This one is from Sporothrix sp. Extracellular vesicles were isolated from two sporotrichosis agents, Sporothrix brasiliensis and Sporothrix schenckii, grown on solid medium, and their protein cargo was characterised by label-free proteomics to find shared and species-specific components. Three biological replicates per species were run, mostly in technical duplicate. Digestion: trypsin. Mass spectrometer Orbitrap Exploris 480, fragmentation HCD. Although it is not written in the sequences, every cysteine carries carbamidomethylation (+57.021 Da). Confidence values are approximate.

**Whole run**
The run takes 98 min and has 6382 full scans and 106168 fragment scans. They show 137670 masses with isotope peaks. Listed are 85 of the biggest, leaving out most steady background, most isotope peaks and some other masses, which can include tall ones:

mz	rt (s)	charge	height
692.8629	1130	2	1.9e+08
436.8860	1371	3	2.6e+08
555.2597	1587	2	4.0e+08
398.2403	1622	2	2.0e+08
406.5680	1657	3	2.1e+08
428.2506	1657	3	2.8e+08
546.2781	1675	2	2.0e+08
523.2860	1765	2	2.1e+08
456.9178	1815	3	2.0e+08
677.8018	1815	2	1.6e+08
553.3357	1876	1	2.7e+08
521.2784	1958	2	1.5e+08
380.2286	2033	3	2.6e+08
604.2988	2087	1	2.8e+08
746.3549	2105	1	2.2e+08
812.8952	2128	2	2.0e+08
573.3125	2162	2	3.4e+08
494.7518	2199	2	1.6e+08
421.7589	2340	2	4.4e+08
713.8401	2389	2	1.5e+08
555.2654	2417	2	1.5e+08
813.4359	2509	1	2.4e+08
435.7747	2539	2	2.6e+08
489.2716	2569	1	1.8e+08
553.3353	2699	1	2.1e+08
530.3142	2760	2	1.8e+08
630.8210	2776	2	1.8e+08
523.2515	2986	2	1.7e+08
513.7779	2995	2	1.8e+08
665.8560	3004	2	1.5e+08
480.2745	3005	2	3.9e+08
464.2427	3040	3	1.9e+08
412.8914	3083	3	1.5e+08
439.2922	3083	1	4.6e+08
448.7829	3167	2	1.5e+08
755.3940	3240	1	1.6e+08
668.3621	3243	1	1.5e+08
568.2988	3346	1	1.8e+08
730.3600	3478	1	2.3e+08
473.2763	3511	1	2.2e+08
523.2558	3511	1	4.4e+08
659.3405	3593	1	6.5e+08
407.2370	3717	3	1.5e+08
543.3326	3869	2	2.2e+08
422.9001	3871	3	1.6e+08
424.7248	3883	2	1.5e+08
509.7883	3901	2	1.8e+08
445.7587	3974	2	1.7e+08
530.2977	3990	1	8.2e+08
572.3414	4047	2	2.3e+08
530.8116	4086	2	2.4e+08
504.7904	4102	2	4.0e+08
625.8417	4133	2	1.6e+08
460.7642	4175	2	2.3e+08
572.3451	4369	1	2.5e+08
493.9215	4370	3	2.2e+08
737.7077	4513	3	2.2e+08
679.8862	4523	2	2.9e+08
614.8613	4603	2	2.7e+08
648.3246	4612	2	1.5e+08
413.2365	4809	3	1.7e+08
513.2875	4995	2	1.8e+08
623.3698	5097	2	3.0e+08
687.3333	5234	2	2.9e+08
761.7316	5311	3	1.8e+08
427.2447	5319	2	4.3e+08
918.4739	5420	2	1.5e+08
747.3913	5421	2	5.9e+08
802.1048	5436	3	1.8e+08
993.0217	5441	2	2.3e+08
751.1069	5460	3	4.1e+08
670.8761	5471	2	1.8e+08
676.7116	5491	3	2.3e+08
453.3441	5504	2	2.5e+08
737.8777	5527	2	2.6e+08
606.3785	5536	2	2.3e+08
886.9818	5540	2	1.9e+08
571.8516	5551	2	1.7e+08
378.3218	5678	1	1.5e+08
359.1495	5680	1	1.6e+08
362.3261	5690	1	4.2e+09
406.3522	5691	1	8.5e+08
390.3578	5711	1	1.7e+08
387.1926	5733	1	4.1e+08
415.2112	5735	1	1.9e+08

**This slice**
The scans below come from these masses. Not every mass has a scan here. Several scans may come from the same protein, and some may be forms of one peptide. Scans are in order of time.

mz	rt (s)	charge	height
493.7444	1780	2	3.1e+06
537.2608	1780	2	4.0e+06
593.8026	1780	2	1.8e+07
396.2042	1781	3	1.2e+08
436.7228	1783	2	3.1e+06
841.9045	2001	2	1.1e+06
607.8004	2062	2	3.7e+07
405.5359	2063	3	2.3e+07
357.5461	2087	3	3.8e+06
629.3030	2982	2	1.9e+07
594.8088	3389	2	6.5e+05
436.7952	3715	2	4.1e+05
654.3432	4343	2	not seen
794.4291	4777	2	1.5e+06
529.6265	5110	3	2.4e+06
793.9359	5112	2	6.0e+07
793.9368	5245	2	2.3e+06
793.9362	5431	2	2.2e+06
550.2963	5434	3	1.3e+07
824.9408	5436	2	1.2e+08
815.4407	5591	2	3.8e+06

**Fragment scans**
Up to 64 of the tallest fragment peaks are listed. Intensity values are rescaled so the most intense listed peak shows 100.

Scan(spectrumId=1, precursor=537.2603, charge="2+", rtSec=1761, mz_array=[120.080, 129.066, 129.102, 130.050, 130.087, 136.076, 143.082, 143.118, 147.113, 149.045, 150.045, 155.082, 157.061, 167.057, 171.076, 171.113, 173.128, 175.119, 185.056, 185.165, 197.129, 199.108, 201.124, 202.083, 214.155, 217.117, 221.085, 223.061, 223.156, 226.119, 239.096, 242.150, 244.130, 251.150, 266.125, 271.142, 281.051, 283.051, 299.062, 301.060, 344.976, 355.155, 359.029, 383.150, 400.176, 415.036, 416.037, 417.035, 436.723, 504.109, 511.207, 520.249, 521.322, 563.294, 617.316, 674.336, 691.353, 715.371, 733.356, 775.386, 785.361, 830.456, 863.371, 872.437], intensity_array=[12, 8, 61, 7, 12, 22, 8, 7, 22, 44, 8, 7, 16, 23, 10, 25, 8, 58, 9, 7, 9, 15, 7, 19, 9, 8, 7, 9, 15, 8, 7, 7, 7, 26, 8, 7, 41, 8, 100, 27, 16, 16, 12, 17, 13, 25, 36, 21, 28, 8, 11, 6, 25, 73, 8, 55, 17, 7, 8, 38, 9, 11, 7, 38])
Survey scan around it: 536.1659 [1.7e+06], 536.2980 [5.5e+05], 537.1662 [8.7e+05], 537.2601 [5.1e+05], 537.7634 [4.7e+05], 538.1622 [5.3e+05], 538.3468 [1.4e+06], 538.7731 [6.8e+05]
Peaks accounted for: y1 +R (175.119) | y5 (617.316) | y6 +G (674.336) | y7 +T (775.386) | y8 +P (872.437) | y8++ (436.723) | b2 +SN (202.083) | b2-NH3 (185.056) | a3 (271.142) | immonium F (120.080)
Peptide call: SNPTGGFHTR (99%)

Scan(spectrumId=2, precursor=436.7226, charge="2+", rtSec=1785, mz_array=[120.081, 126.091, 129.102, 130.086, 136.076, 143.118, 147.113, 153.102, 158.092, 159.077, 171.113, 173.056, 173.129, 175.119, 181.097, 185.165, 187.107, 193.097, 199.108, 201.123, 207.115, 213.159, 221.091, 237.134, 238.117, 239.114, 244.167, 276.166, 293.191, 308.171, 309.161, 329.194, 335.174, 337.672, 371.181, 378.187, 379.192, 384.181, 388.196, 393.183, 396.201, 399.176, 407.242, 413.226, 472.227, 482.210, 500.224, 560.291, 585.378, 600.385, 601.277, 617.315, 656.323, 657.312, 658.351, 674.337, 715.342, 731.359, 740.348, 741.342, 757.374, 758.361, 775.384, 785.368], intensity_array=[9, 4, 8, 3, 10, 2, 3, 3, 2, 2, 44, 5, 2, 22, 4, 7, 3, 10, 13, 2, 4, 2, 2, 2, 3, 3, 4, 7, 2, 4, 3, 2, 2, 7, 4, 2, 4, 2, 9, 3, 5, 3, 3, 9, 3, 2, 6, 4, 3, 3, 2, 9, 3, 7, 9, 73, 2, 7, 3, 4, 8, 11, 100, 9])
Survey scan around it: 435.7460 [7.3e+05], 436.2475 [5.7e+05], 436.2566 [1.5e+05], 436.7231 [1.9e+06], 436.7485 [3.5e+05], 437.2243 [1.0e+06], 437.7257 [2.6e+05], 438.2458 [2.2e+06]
Against scan 1, this peptide measures about 201.08 Da lighter. Shared peaks include that scan's y1, y5, y6 and y7.
Peaks accounted for: y1 +R (175.119) | y2 +T (276.166) | y3 +H (413.226) | y4 +F (560.291) | y5 +G (617.315) | y5++ (309.161) | y6 +G (674.337) | y6++ (337.672) | y7 +T (775.384) | y7++ (388.196) | b2 +PT (199.108) | y1-NH3 (158.092) | y3-NH3 (396.201) | y6-H2O (656.323) | y6-NH3 (657.312) | y7-H2O (757.374) | y7-NH3 (758.361) | y7-H2O++ (379.192) | b2-H2O (181.097) | b3-H2O (238.117) | a2 (171.113) | internal TG (159.077) | internal HT (239.114) | internal GGFH (399.176) | immonium F (120.081)
Peptide call: PTGGFHTR (99%)

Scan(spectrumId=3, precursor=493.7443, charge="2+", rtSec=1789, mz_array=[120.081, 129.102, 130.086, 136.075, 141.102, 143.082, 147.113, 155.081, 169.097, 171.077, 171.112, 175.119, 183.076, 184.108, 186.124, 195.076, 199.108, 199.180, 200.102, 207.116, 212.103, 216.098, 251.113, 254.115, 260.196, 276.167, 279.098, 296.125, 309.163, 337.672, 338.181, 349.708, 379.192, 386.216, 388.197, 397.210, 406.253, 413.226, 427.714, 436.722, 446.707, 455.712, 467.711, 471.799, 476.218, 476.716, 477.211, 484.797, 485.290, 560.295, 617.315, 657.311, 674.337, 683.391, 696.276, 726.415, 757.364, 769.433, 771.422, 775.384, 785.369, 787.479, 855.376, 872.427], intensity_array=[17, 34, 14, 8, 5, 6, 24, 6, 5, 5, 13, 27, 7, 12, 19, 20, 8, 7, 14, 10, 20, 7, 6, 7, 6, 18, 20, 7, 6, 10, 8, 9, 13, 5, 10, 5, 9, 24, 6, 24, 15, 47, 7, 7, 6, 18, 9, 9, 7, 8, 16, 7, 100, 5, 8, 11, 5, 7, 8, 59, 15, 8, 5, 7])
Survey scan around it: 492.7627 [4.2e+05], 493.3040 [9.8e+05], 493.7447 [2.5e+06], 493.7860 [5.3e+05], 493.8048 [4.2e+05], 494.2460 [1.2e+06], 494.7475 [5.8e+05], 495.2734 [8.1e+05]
Relative to scan 1, the neutral mass is about 87.03 Da lighter. The two peak together, so the shorter may have broken off the longer in the ion source. Shared peaks include that scan's y1, y5, y6, y7 and y8++.
Peaks accounted for: y1 +R (175.119) | y2 +T (276.167) | y3 +H (413.226) | y4 +F (560.295) | y5 +G (617.315) | y5++ (309.163) | y6 +G (674.337) | y6++ (337.672) | y7 +T (775.384) | y7++ (388.197) | y8++ +P (436.722) | b2 +NP (212.103) | y6-NH3 (657.311) | y7-H2O++ (379.192) | y8-H2O++ (427.714) | b2-NH3 (195.076) | b3-NH3 (296.125) | a2 (184.108) | internal PT-CO (171.112) | internal PT (199.108) | internal TGG (216.098) | immonium F (120.081)
Peptide call: NPTGGFHTR (99%)

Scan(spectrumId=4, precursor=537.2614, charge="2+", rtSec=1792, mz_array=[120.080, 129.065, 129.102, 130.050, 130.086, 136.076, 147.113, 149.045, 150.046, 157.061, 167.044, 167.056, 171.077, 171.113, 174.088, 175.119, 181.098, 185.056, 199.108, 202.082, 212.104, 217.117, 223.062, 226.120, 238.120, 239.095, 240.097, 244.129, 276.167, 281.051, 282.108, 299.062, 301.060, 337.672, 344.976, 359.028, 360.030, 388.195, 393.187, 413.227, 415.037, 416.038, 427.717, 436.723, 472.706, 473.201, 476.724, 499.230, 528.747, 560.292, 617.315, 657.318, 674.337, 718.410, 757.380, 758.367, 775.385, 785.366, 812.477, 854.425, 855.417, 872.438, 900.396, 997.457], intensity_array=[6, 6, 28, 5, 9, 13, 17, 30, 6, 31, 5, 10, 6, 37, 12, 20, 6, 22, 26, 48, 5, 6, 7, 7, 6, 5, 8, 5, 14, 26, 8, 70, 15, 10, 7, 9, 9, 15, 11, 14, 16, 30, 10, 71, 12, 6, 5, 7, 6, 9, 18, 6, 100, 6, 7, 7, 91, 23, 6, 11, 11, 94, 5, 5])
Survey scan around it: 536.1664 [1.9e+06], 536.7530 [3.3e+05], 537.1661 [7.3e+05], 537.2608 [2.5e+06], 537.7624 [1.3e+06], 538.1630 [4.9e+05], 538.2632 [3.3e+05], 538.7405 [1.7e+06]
Same precursor as scan 1. The peaks in common include that scan's b2, y1, y5, y6, y7, y8 and y8++.
Peaks accounted for: y1 +R (175.119) | y2 +T (276.167) | y3 +H (413.227) | y4 +F (560.292) | y5 +G (617.315) | y6 +G (674.337) | y6++ (337.672) | y7 +T (775.385) | y7++ (388.195) | y8 +P (872.438) | y8++ (436.723) | b2 +SN (202.082) | y7-H2O (757.380) | y8-H2O (854.425) | y8-NH3 (855.417) | y8-H2O++ (427.717) | b2-NH3 (185.056) | b3-NH3 (282.108) | a2 (174.088) | prec-NH3++ (528.747) | internal PT-CO (171.113) | internal PT-H2O (181.098) | internal PT (199.108) | internal NP (212.104) | immonium F (120.080)
Peptide call: SNPTGGFHTR (99%)

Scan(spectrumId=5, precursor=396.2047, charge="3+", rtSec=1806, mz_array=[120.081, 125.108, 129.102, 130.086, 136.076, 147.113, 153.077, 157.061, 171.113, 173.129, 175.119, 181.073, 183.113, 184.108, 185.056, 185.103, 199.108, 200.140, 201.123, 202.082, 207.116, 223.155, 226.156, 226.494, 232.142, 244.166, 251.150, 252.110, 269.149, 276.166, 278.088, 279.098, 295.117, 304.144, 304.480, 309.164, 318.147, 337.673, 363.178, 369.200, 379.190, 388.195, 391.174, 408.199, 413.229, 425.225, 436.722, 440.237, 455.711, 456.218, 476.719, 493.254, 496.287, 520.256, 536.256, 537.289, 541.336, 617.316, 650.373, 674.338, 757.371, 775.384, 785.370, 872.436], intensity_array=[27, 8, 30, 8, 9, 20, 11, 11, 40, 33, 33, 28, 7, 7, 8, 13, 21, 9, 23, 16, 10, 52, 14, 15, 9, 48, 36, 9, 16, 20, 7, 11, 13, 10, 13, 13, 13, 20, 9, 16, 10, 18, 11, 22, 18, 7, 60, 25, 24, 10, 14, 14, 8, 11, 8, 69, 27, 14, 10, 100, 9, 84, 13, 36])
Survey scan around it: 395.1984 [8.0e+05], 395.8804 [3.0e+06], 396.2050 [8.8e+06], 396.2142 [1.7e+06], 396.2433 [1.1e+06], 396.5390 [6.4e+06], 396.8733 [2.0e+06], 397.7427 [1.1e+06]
Relative to scan 4, this peptide measures about 113.08 Da heavier. The two peak together, so the shorter may have broken off the longer in the ion source. Recurring here: that scan's y3, y5, y6, y6++, y7, y7++, y8 and y8++.
Peaks accounted for: y1 +R (175.119) | y2 +T (276.166) | y3 +H (413.229) | y3++ (207.116) | y5 +GF (617.316) | y5++ (309.164) | y6 +G (674.338) | y6++ (337.673) | y7 +T (775.384) | y7++ (388.195) | y8 +P (872.436) | y8++ (436.722) | b2 +LS (201.123) | b9++ (456.218) | y7-H2O (757.371) | y7-H2O++ (379.190) | b2-H2O (183.113) | a2 (173.129) | internal PT-CO (171.113) | internal PT (199.108) | internal SN (202.082) | immonium F (120.081)
Peptide call: LSNPTGGFHTR (99%)

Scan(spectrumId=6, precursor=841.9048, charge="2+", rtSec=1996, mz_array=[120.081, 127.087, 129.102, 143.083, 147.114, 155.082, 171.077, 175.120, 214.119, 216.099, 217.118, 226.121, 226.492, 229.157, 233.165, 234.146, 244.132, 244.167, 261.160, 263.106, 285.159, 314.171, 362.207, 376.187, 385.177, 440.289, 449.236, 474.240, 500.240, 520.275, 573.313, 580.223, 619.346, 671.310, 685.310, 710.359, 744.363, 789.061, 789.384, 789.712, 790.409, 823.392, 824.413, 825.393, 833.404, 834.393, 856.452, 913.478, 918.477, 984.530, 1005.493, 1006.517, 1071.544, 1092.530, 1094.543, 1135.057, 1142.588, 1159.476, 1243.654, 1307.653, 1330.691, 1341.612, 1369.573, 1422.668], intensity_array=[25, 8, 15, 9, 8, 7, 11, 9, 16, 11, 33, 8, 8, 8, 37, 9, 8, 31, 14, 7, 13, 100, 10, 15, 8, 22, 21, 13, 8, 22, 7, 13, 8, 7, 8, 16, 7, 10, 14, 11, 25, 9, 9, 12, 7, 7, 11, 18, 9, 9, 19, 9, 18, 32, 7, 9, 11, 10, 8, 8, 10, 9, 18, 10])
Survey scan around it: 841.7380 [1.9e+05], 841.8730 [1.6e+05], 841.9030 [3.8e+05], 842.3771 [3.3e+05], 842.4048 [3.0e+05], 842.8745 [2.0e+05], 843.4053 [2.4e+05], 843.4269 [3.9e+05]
Peaks accounted for: y1 +K (147.114) | y2 +S (234.146) | y4 +GA (362.207) | y5 +S (449.236) | y6 +A (520.275) | y7 +V (619.346) | y9 +GN (790.409) | y10 +Q (918.477) | y11 +S (1005.493) | y12 +S (1092.530) | y15 +DSQ (1422.668) | b2 +LF (261.160) | b3 +D (376.187) | y1-H2O (129.102) | y2-NH3 (217.118) | a2 (233.165) | prec-NH3++ (833.404) | internal ASG (216.099) | internal NVA (285.159) | immonium F (120.081)
Peptide call: LFDSQSSQGNVASGASK (99%)

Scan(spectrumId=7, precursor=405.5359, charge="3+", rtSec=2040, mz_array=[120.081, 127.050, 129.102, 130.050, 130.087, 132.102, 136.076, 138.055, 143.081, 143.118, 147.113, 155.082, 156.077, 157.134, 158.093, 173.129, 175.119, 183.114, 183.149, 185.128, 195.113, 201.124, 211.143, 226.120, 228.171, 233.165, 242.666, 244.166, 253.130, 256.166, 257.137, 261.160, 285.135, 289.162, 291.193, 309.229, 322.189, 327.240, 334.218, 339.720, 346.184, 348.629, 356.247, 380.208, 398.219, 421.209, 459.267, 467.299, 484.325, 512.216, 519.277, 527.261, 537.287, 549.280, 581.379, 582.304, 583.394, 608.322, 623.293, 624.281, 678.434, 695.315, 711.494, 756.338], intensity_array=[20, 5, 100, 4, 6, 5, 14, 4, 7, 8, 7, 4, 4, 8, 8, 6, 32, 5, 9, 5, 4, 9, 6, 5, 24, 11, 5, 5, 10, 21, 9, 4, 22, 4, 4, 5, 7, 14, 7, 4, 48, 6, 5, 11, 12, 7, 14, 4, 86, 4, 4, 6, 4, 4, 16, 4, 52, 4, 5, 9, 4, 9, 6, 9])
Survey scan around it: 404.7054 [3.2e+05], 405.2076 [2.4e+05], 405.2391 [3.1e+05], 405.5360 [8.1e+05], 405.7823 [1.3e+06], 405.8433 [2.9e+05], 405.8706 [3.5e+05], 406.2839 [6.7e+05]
Peaks accounted for: y1 +R (175.119) | y2 +N (289.162) | y3 +G (346.184) | y4 +L (459.267) | b2 +HF (285.135) | b3 +I (398.219) | b4 +E (527.261) | b7 +GGD (756.338) | y1-NH3 (158.093) | b3-H2O (380.208) | b6-H2O (623.293) | a2 (257.137) | immonium F (120.081)
Peptide call: HFIEGGDLGNR (99%)

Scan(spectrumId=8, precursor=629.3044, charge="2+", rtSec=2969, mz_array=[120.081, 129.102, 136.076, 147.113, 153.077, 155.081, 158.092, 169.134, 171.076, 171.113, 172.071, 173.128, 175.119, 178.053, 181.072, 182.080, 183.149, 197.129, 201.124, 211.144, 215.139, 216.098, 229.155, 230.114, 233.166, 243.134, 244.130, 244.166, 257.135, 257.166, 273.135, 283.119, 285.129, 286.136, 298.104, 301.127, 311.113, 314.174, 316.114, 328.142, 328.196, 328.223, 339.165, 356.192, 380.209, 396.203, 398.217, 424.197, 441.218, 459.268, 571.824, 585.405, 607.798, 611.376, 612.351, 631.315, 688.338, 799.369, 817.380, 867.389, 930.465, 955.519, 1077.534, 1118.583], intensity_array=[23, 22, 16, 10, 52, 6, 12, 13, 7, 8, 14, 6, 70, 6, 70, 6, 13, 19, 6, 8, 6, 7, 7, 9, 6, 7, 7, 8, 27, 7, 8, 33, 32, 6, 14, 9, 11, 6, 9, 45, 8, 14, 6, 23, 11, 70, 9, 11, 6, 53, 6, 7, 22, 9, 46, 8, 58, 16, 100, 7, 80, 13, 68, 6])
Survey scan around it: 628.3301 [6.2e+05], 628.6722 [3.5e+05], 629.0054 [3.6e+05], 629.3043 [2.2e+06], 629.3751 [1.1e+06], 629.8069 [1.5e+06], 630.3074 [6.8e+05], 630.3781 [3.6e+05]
Against scan 7, the neutral mass is about 43.01 Da heavier. The peaks in common include that scan's y1 and y4. Shifted by that mass: that scan's b2 to 328.142.
Peaks accounted for: y1 +R (175.119) | y4 +LGN (459.268) | y6 +GD (631.315) | y7 +G (688.338) | y8 +E (817.380) | y9 +I (930.465) | y10 +F (1077.534) | b1 +[Carbamyl]-H (181.072) | b2 +F (328.142) | y1-NH3 (158.092) | y8-H2O (799.369) | a1 (153.077) | internal LG (171.113) | internal GN (172.071) | internal IE-CO (215.139) | internal IE (243.134) | immonium F (120.081)
Peptide call: [Carbamyl]-HFIEGGDLGNR (90%)

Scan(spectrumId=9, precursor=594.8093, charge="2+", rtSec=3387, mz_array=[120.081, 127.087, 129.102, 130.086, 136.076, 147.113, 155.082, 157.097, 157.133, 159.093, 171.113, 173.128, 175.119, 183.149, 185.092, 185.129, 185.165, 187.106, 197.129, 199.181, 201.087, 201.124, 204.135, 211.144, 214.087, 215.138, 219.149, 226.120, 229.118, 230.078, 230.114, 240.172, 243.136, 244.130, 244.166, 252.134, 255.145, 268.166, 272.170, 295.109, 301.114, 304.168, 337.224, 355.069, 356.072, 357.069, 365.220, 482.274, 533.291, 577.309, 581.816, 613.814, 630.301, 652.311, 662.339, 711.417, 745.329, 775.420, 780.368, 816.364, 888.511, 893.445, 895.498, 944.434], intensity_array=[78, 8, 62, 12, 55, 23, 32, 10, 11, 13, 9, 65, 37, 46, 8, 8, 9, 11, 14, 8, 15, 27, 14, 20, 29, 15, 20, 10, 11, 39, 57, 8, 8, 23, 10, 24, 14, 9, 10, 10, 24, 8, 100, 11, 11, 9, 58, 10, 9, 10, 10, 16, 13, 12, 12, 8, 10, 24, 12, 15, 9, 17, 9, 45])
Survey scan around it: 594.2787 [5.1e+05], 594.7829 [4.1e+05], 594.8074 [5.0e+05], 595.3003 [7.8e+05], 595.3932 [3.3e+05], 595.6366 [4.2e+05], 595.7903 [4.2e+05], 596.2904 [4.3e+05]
Peaks accounted for: y1 +K (147.113) | y2 +G (204.135) | y5 +ESL (533.291) | y6 +E (662.339) | y7 +I (775.420) | y8 +I (888.511) | b2 +DN (230.078) | b3 +A (301.114) | y1-H2O (129.102) | y1-NH3 (130.086) | y2-NH3 (187.106)
Peptide call: DNAIIEESLGK (90%)

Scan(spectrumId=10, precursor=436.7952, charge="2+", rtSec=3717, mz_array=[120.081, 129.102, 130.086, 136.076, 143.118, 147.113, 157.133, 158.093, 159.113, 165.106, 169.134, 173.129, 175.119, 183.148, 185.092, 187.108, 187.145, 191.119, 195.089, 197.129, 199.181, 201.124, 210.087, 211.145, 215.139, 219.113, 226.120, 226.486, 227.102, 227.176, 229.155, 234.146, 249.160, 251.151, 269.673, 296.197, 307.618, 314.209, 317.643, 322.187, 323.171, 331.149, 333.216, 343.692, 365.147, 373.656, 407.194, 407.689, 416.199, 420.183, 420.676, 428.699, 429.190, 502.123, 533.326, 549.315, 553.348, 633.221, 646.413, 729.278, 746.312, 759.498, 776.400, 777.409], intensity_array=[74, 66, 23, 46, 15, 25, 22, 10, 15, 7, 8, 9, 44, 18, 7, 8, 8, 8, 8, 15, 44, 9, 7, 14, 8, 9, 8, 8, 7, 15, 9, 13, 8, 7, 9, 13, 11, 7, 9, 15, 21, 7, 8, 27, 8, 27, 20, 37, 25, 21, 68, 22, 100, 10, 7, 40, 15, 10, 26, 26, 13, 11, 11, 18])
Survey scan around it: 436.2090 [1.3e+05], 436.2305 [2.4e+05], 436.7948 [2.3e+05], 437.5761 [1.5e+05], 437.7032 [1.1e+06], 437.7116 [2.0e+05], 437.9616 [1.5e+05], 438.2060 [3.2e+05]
Peaks accounted for: y1 +K (147.113) | y2 +S (234.146) | y3 +V (333.216) | y5 +SI (533.326) | y6 +L (646.413) | y7 +L (759.498) | b2 +IL (227.176) | y1-H2O (129.102) | y1-NH3 (130.086) | y4-NH3++ (215.139) | a2 (199.181)
Peptide call: ILLSIVSK (90%)

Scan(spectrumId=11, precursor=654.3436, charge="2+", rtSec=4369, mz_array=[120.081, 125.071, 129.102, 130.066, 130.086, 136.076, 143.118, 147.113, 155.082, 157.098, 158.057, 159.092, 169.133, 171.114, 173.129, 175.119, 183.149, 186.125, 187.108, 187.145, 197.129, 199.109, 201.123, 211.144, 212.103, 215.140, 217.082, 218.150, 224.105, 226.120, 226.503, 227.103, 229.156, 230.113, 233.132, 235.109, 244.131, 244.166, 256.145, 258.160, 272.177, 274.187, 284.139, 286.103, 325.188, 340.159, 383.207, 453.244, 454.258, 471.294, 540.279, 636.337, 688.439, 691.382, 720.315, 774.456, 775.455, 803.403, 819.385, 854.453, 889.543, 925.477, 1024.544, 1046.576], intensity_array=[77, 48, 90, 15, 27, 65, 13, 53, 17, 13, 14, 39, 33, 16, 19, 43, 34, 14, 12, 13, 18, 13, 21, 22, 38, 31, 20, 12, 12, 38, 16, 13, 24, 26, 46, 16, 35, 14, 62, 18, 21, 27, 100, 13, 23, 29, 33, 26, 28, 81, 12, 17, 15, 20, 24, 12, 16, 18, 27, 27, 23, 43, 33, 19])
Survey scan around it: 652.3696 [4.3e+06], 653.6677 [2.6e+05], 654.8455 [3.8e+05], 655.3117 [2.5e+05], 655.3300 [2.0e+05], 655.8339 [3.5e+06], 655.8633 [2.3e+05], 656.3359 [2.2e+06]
Peaks accounted for: y1 +K (147.113) | y4 +PNL (471.294) | y6 +GY (691.382) | y8 +AY (925.477) | y9 +V (1024.544) | b2 +PW (284.139) | b3 +V (383.207) | y1-H2O (129.102) | y1-NH3 (130.086) | b7-H2O (819.385) | a2 (256.145) | internal PNL (325.188) | immonium Y (136.076) | immonium W (159.092)
Peptide call: PWVAYGYPNLK (99%)

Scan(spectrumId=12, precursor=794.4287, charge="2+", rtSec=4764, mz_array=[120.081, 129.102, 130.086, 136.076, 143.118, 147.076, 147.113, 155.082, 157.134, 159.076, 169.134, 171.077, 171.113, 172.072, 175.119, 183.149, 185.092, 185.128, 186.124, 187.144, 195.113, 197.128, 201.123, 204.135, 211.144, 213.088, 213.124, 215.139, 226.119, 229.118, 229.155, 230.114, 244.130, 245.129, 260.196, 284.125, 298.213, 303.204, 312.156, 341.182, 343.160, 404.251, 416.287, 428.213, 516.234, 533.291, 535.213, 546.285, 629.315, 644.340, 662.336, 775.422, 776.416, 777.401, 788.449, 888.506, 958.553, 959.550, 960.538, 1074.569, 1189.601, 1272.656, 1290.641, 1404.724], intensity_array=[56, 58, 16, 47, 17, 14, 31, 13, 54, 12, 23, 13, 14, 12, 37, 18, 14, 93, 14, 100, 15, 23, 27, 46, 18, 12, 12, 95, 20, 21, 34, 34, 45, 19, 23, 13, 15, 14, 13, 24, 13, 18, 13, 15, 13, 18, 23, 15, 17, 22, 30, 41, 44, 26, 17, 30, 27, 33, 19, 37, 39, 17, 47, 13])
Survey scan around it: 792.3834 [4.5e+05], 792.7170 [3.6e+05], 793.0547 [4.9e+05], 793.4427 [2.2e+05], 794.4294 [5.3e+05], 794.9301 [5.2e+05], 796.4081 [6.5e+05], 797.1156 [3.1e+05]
Against scan 9, this peptide measures about 399.24 Da heavier. Shared peaks include scan 9's y1, y2, y5, y6, y7 and y8. Moved by the same mass: that scan's b2 to 629.315 (b6 here).
Peaks accounted for: y1 +K (147.113) | y2 +G (204.135) | y4 +SL (404.251) | y5 +E (533.291) | y6 +E (662.336) | y7 +I (775.422) | y8 +I (888.506) | y9 +A (959.550) | y10 +N[Deamidated] (1074.569) | y11 +D (1189.601) | y12 +T (1290.641) | b2 +IA (185.128) | b3 +L (298.213) | b6 +TDN[Deamidated] (629.315) | y1-H2O (129.102) | y1-NH3 (130.086) | y2-H2O (186.124) | a2 (157.134)
Peptide call: IALTDN[Deamidated]AIIEESLGK (99%)

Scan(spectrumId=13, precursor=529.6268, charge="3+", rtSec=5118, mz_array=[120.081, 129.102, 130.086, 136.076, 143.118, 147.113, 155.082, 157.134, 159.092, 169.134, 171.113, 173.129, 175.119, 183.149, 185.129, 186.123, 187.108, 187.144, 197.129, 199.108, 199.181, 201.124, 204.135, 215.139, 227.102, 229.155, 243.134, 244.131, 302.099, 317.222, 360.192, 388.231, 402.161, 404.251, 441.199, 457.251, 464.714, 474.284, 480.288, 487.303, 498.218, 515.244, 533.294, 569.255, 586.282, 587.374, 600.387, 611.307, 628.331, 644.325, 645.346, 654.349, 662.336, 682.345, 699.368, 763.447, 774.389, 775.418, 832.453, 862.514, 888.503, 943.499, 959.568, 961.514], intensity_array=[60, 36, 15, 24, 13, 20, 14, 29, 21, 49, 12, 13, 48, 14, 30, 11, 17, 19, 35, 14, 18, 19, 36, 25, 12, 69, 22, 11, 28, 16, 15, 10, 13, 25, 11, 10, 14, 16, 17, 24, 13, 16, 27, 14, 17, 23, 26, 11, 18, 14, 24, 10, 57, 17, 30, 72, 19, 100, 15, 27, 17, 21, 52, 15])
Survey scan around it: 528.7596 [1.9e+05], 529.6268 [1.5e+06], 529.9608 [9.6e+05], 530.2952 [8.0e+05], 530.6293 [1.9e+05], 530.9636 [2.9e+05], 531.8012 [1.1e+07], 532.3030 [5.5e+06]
Compared with scan 12, the neutral mass is about 0.98 Da lighter. Recurring here: that scan's b2, y1, y2, y4, y5, y6, y7 and y8. Shifted by that mass: scan 12's b6 to 628.331.
Peaks accounted for: y1 +K (147.113) | y2 +G (204.135) | y3 +L (317.222) | y4 +S (404.251) | y5 +E (533.294) | y6 +E (662.336) | y7 +I (775.418) | y8 +I (888.503) | b2 +IA (185.129) | b6 (628.331) | b7 +A (699.368) | y1-H2O (129.102) | y1-NH3 (130.086) | y2-H2O (186.123) | y2-NH3 (187.108) | y6-H2O (644.325) | b6-NH3 (611.307) | b7-NH3 (682.345) | a2 (157.134) | internal TDNA (402.161)
Peptide call: IALTDNAIIEESLGK (99%)

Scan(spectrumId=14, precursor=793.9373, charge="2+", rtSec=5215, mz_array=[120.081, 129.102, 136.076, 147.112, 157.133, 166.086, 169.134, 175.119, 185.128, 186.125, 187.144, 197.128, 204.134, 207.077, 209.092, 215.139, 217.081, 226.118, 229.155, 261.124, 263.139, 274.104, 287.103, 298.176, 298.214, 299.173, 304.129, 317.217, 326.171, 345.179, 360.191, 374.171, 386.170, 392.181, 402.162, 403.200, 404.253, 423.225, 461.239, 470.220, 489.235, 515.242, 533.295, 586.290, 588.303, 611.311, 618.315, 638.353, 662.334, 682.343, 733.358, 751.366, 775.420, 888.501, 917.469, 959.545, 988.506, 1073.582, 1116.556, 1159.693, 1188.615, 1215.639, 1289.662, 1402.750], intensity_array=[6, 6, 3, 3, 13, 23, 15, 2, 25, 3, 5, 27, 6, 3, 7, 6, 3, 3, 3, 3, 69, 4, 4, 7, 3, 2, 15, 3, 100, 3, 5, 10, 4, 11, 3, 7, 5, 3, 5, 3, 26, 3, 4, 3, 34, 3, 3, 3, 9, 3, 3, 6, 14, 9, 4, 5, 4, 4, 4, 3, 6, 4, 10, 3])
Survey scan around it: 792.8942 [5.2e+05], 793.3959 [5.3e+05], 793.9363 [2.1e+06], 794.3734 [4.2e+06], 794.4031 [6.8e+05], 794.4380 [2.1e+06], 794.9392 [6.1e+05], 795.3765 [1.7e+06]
The same neutral mass as scan 13, in a different charge state, but 2 min later. The peaks in common include that scan's y1, y2, y3, y4, y5, y6, y7 and y8.
Peaks accounted for: y1 +K (147.112) | y2 +G (204.134) | y3 +L (317.217) | y4 +S (404.253) | y5 +E (533.295) | y6 +E (662.334) | y7 +I (775.420) | y8 +I (888.501) | y9 +A (959.545) | y10 +N (1073.582) | y11 +D (1188.615) | y12 +T (1289.662) | y13 +L (1402.750) | b2 +IA (185.128) | b3 +L (298.214) | y1-H2O (129.102) | y2-H2O (186.125) | y11-NH3++ (586.290) | b6-NH3 (611.311) | b7-NH3 (682.343) | a2 (157.133) | internal NAI (299.173) | internal TDNA (402.162)
Peptide call: IALTDNAIIEESLGK (99%)

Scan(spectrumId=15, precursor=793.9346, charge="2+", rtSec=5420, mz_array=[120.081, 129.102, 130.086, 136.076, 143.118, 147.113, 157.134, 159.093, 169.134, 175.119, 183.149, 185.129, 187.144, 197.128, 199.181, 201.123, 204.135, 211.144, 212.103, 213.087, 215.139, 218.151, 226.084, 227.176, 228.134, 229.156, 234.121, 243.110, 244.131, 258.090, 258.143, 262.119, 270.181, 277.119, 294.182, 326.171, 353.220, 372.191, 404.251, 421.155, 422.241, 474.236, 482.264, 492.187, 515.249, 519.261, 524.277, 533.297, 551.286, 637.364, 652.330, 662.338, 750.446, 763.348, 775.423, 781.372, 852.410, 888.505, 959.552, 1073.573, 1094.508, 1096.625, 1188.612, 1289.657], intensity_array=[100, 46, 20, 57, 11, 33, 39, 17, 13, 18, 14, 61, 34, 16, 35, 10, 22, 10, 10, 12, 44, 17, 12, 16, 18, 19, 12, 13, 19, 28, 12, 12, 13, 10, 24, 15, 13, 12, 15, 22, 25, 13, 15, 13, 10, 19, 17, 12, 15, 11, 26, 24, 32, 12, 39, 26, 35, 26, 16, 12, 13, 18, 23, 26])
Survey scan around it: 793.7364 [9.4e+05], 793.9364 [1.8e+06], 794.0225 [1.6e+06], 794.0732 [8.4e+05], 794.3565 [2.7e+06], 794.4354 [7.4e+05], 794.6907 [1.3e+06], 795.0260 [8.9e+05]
Same neutral mass as scan 13, at another charge, but 5 min later. The peaks in common include scan 13's b2, y1, y2, y4, y5, y6, y7 and y8.
Peaks accounted for: y1 +K (147.113) | y2 +G (204.135) | y4 +SL (404.251) | y5 +E (533.297) | y6 +E (662.338) | y7 +I (775.423) | y8 +I (888.505) | y9 +A (959.552) | y11 +DN (1188.612) | y12 +T (1289.657) | b2 +IA (185.129) | y1-H2O (129.102) | y1-NH3 (130.086) | a2 (157.134)
Peptide call: IALTDNAIIEESLGK (99%)
Probably mixed in: SGINFPCYAFENQAETEGFAK, 3+, precursor 794.02. Ions: y2 (218.151) | b3 (258.143) | b4 (372.191) | y4 (422.241) | b5 (519.261) | y5 (551.286) | y6 (652.330) | y7 (781.372) | y8 (852.410) | y10 (1094.508)

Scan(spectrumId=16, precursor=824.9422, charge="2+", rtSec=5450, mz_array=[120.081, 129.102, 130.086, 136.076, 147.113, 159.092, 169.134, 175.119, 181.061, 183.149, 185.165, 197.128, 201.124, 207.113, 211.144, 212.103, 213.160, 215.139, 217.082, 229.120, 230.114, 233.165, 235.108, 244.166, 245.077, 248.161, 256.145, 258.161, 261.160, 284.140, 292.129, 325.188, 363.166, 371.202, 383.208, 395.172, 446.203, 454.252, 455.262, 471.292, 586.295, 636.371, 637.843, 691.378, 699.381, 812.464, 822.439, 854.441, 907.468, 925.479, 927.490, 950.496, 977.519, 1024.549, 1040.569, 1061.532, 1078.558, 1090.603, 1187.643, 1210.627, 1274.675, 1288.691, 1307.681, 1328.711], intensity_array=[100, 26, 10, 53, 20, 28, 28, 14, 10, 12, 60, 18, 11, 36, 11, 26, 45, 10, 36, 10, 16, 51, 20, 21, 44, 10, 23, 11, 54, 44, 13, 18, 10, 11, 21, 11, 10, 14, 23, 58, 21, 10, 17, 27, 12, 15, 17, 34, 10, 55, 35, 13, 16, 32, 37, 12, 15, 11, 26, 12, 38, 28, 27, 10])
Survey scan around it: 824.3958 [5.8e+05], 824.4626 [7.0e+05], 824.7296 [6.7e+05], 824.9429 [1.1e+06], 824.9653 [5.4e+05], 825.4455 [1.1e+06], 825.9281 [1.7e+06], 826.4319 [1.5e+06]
Against scan 11, this peptide measures about 341.20 Da heavier. Recurring here: scan 11's y1, y4, y6, y8 and y9.
Peaks accounted for: y1 +K (147.113) | y4 +PNL (471.292) | y6 +GY (691.378) | y7 +Y (854.441) | y8 +A (925.479) | y9 +V (1024.549) | y10 +W (1210.627) | y11 +P (1307.681) | b2 +IV (213.160) | y1-H2O (129.102) | y1-NH3 (130.086) | a2 (185.165) | internal AYG (292.129) | internal PNL (325.188) | internal PWV (383.208) | immonium Y (136.076) | immonium W (159.092)
Peptide call: IVEPWVAYGYPNLK (99%)

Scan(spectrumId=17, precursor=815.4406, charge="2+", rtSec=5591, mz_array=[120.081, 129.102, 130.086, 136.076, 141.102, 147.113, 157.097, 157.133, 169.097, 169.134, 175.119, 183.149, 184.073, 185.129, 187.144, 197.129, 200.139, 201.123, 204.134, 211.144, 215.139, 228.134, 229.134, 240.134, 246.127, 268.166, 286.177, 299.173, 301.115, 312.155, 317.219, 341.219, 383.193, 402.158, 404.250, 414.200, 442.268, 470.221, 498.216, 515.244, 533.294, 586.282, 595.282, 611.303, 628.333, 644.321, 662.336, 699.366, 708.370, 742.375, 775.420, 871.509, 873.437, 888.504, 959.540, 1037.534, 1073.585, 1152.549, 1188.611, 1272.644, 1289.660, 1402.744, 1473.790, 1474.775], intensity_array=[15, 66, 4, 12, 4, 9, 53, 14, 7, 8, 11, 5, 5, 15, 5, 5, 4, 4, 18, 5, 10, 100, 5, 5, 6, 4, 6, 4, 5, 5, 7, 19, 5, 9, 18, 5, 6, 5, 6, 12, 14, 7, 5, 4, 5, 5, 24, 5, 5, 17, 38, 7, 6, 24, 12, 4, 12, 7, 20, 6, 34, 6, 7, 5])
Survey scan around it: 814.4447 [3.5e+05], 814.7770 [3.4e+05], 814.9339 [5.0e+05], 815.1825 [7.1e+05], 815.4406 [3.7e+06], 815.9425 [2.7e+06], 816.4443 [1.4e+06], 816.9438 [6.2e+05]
Against scan 14, the neutral mass is about 43.01 Da heavier. Shared peaks include scan 14's y6, y7, y8, y9, y10, y11, y12 and y13. Shifted by that mass: scan 14's b2 to 228.134, b3 to 341.219.
Peaks accounted for: y1 +K (147.113) | y2 +G (204.134) | y3 +L (317.219) | y4 +S (404.250) | y5 +E (533.294) | y6 +E (662.336) | y7 +I (775.420) | y8 +I (888.504) | y9 +A (959.540) | y10 +N (1073.585) | y11 +D (1188.611) | y12 +T (1289.660) | y13 +L (1402.744) | y14 +A (1473.790) | b1 +[Carbamyl]-I (157.097) | b2 +A (228.134) | b3 +L (341.219) | b4 +T (442.268) | b7 +DNA (742.375) | y1-NH3 (130.086) | y6-H2O (644.321) | y12-NH3 (1272.644) | a1 (129.102) | a2 (200.139) | internal AL-CO (157.133) | internal AL (185.129) | internal LT-CO (187.144) | internal LT-H2O (197.129) | internal SL (201.123) | internal LT (215.139) | internal ALT-H2O (268.166) | internal ALT (286.177) | internal NAI (299.173) | internal DNA (301.115) | internal DNAI (414.200)
Peptide call: [Carbamyl]-IALTDNAIIEESLGK (90%)

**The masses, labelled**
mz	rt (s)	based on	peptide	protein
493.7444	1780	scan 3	NPTGGFHTR	RPL7
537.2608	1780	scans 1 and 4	SNPTGGFHTR	RPL7
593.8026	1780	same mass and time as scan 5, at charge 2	LSNPTGGFHTR	RPL7
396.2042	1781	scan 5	LSNPTGGFHTR	RPL7
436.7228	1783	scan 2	PTGGFHTR	RPL7
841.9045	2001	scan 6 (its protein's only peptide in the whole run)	LFDSQSSQGNVASGASK	DUF7721 domain-containing protein (A0ABP0DMV0) (rests on one peptide)
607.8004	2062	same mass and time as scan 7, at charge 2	HFIEGGDLGNR	RPL7
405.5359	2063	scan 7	HFIEGGDLGNR	RPL7
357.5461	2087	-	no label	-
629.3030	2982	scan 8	[Carbamyl]-HFIEGGDLGNR	RPL7
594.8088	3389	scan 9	DNAIIEESLGK	RPL7
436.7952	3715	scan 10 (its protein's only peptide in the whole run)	ILLSIVSK	Mannosyl-oligosaccharide glucosidase (A0ABP0BDF5) (rests on one peptide)
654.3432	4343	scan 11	PWVAYGYPNLK	RPL7
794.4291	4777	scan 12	IALTDN[Deamidated]AIIEESLGK	RPL7
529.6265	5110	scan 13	IALTDNAIIEESLGK	RPL7
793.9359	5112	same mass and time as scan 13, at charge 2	IALTDNAIIEESLGK	RPL7
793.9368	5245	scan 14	IALTDNAIIEESLGK	RPL7
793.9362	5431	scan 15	IALTDNAIIEESLGK	RPL7
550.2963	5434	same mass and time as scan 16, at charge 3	IVEPWVAYGYPNLK	RPL7
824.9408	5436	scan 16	IVEPWVAYGYPNLK	RPL7
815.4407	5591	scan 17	[Carbamyl]-IALTDNAIIEESLGK	RPL7

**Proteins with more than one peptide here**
- Scans 1, 2, 3, 4, 5, 7, 8, 9, 11, 12, 13, 14, 15, 16 and 17: 9 peptides of 60S ribosomal protein L7 (RPL7, A0ABP0B6Q7, Sporothrix eucalyptigena). These scans cover residues 137-150, 169-183, 215-225 and 229-239 of its 251 residues.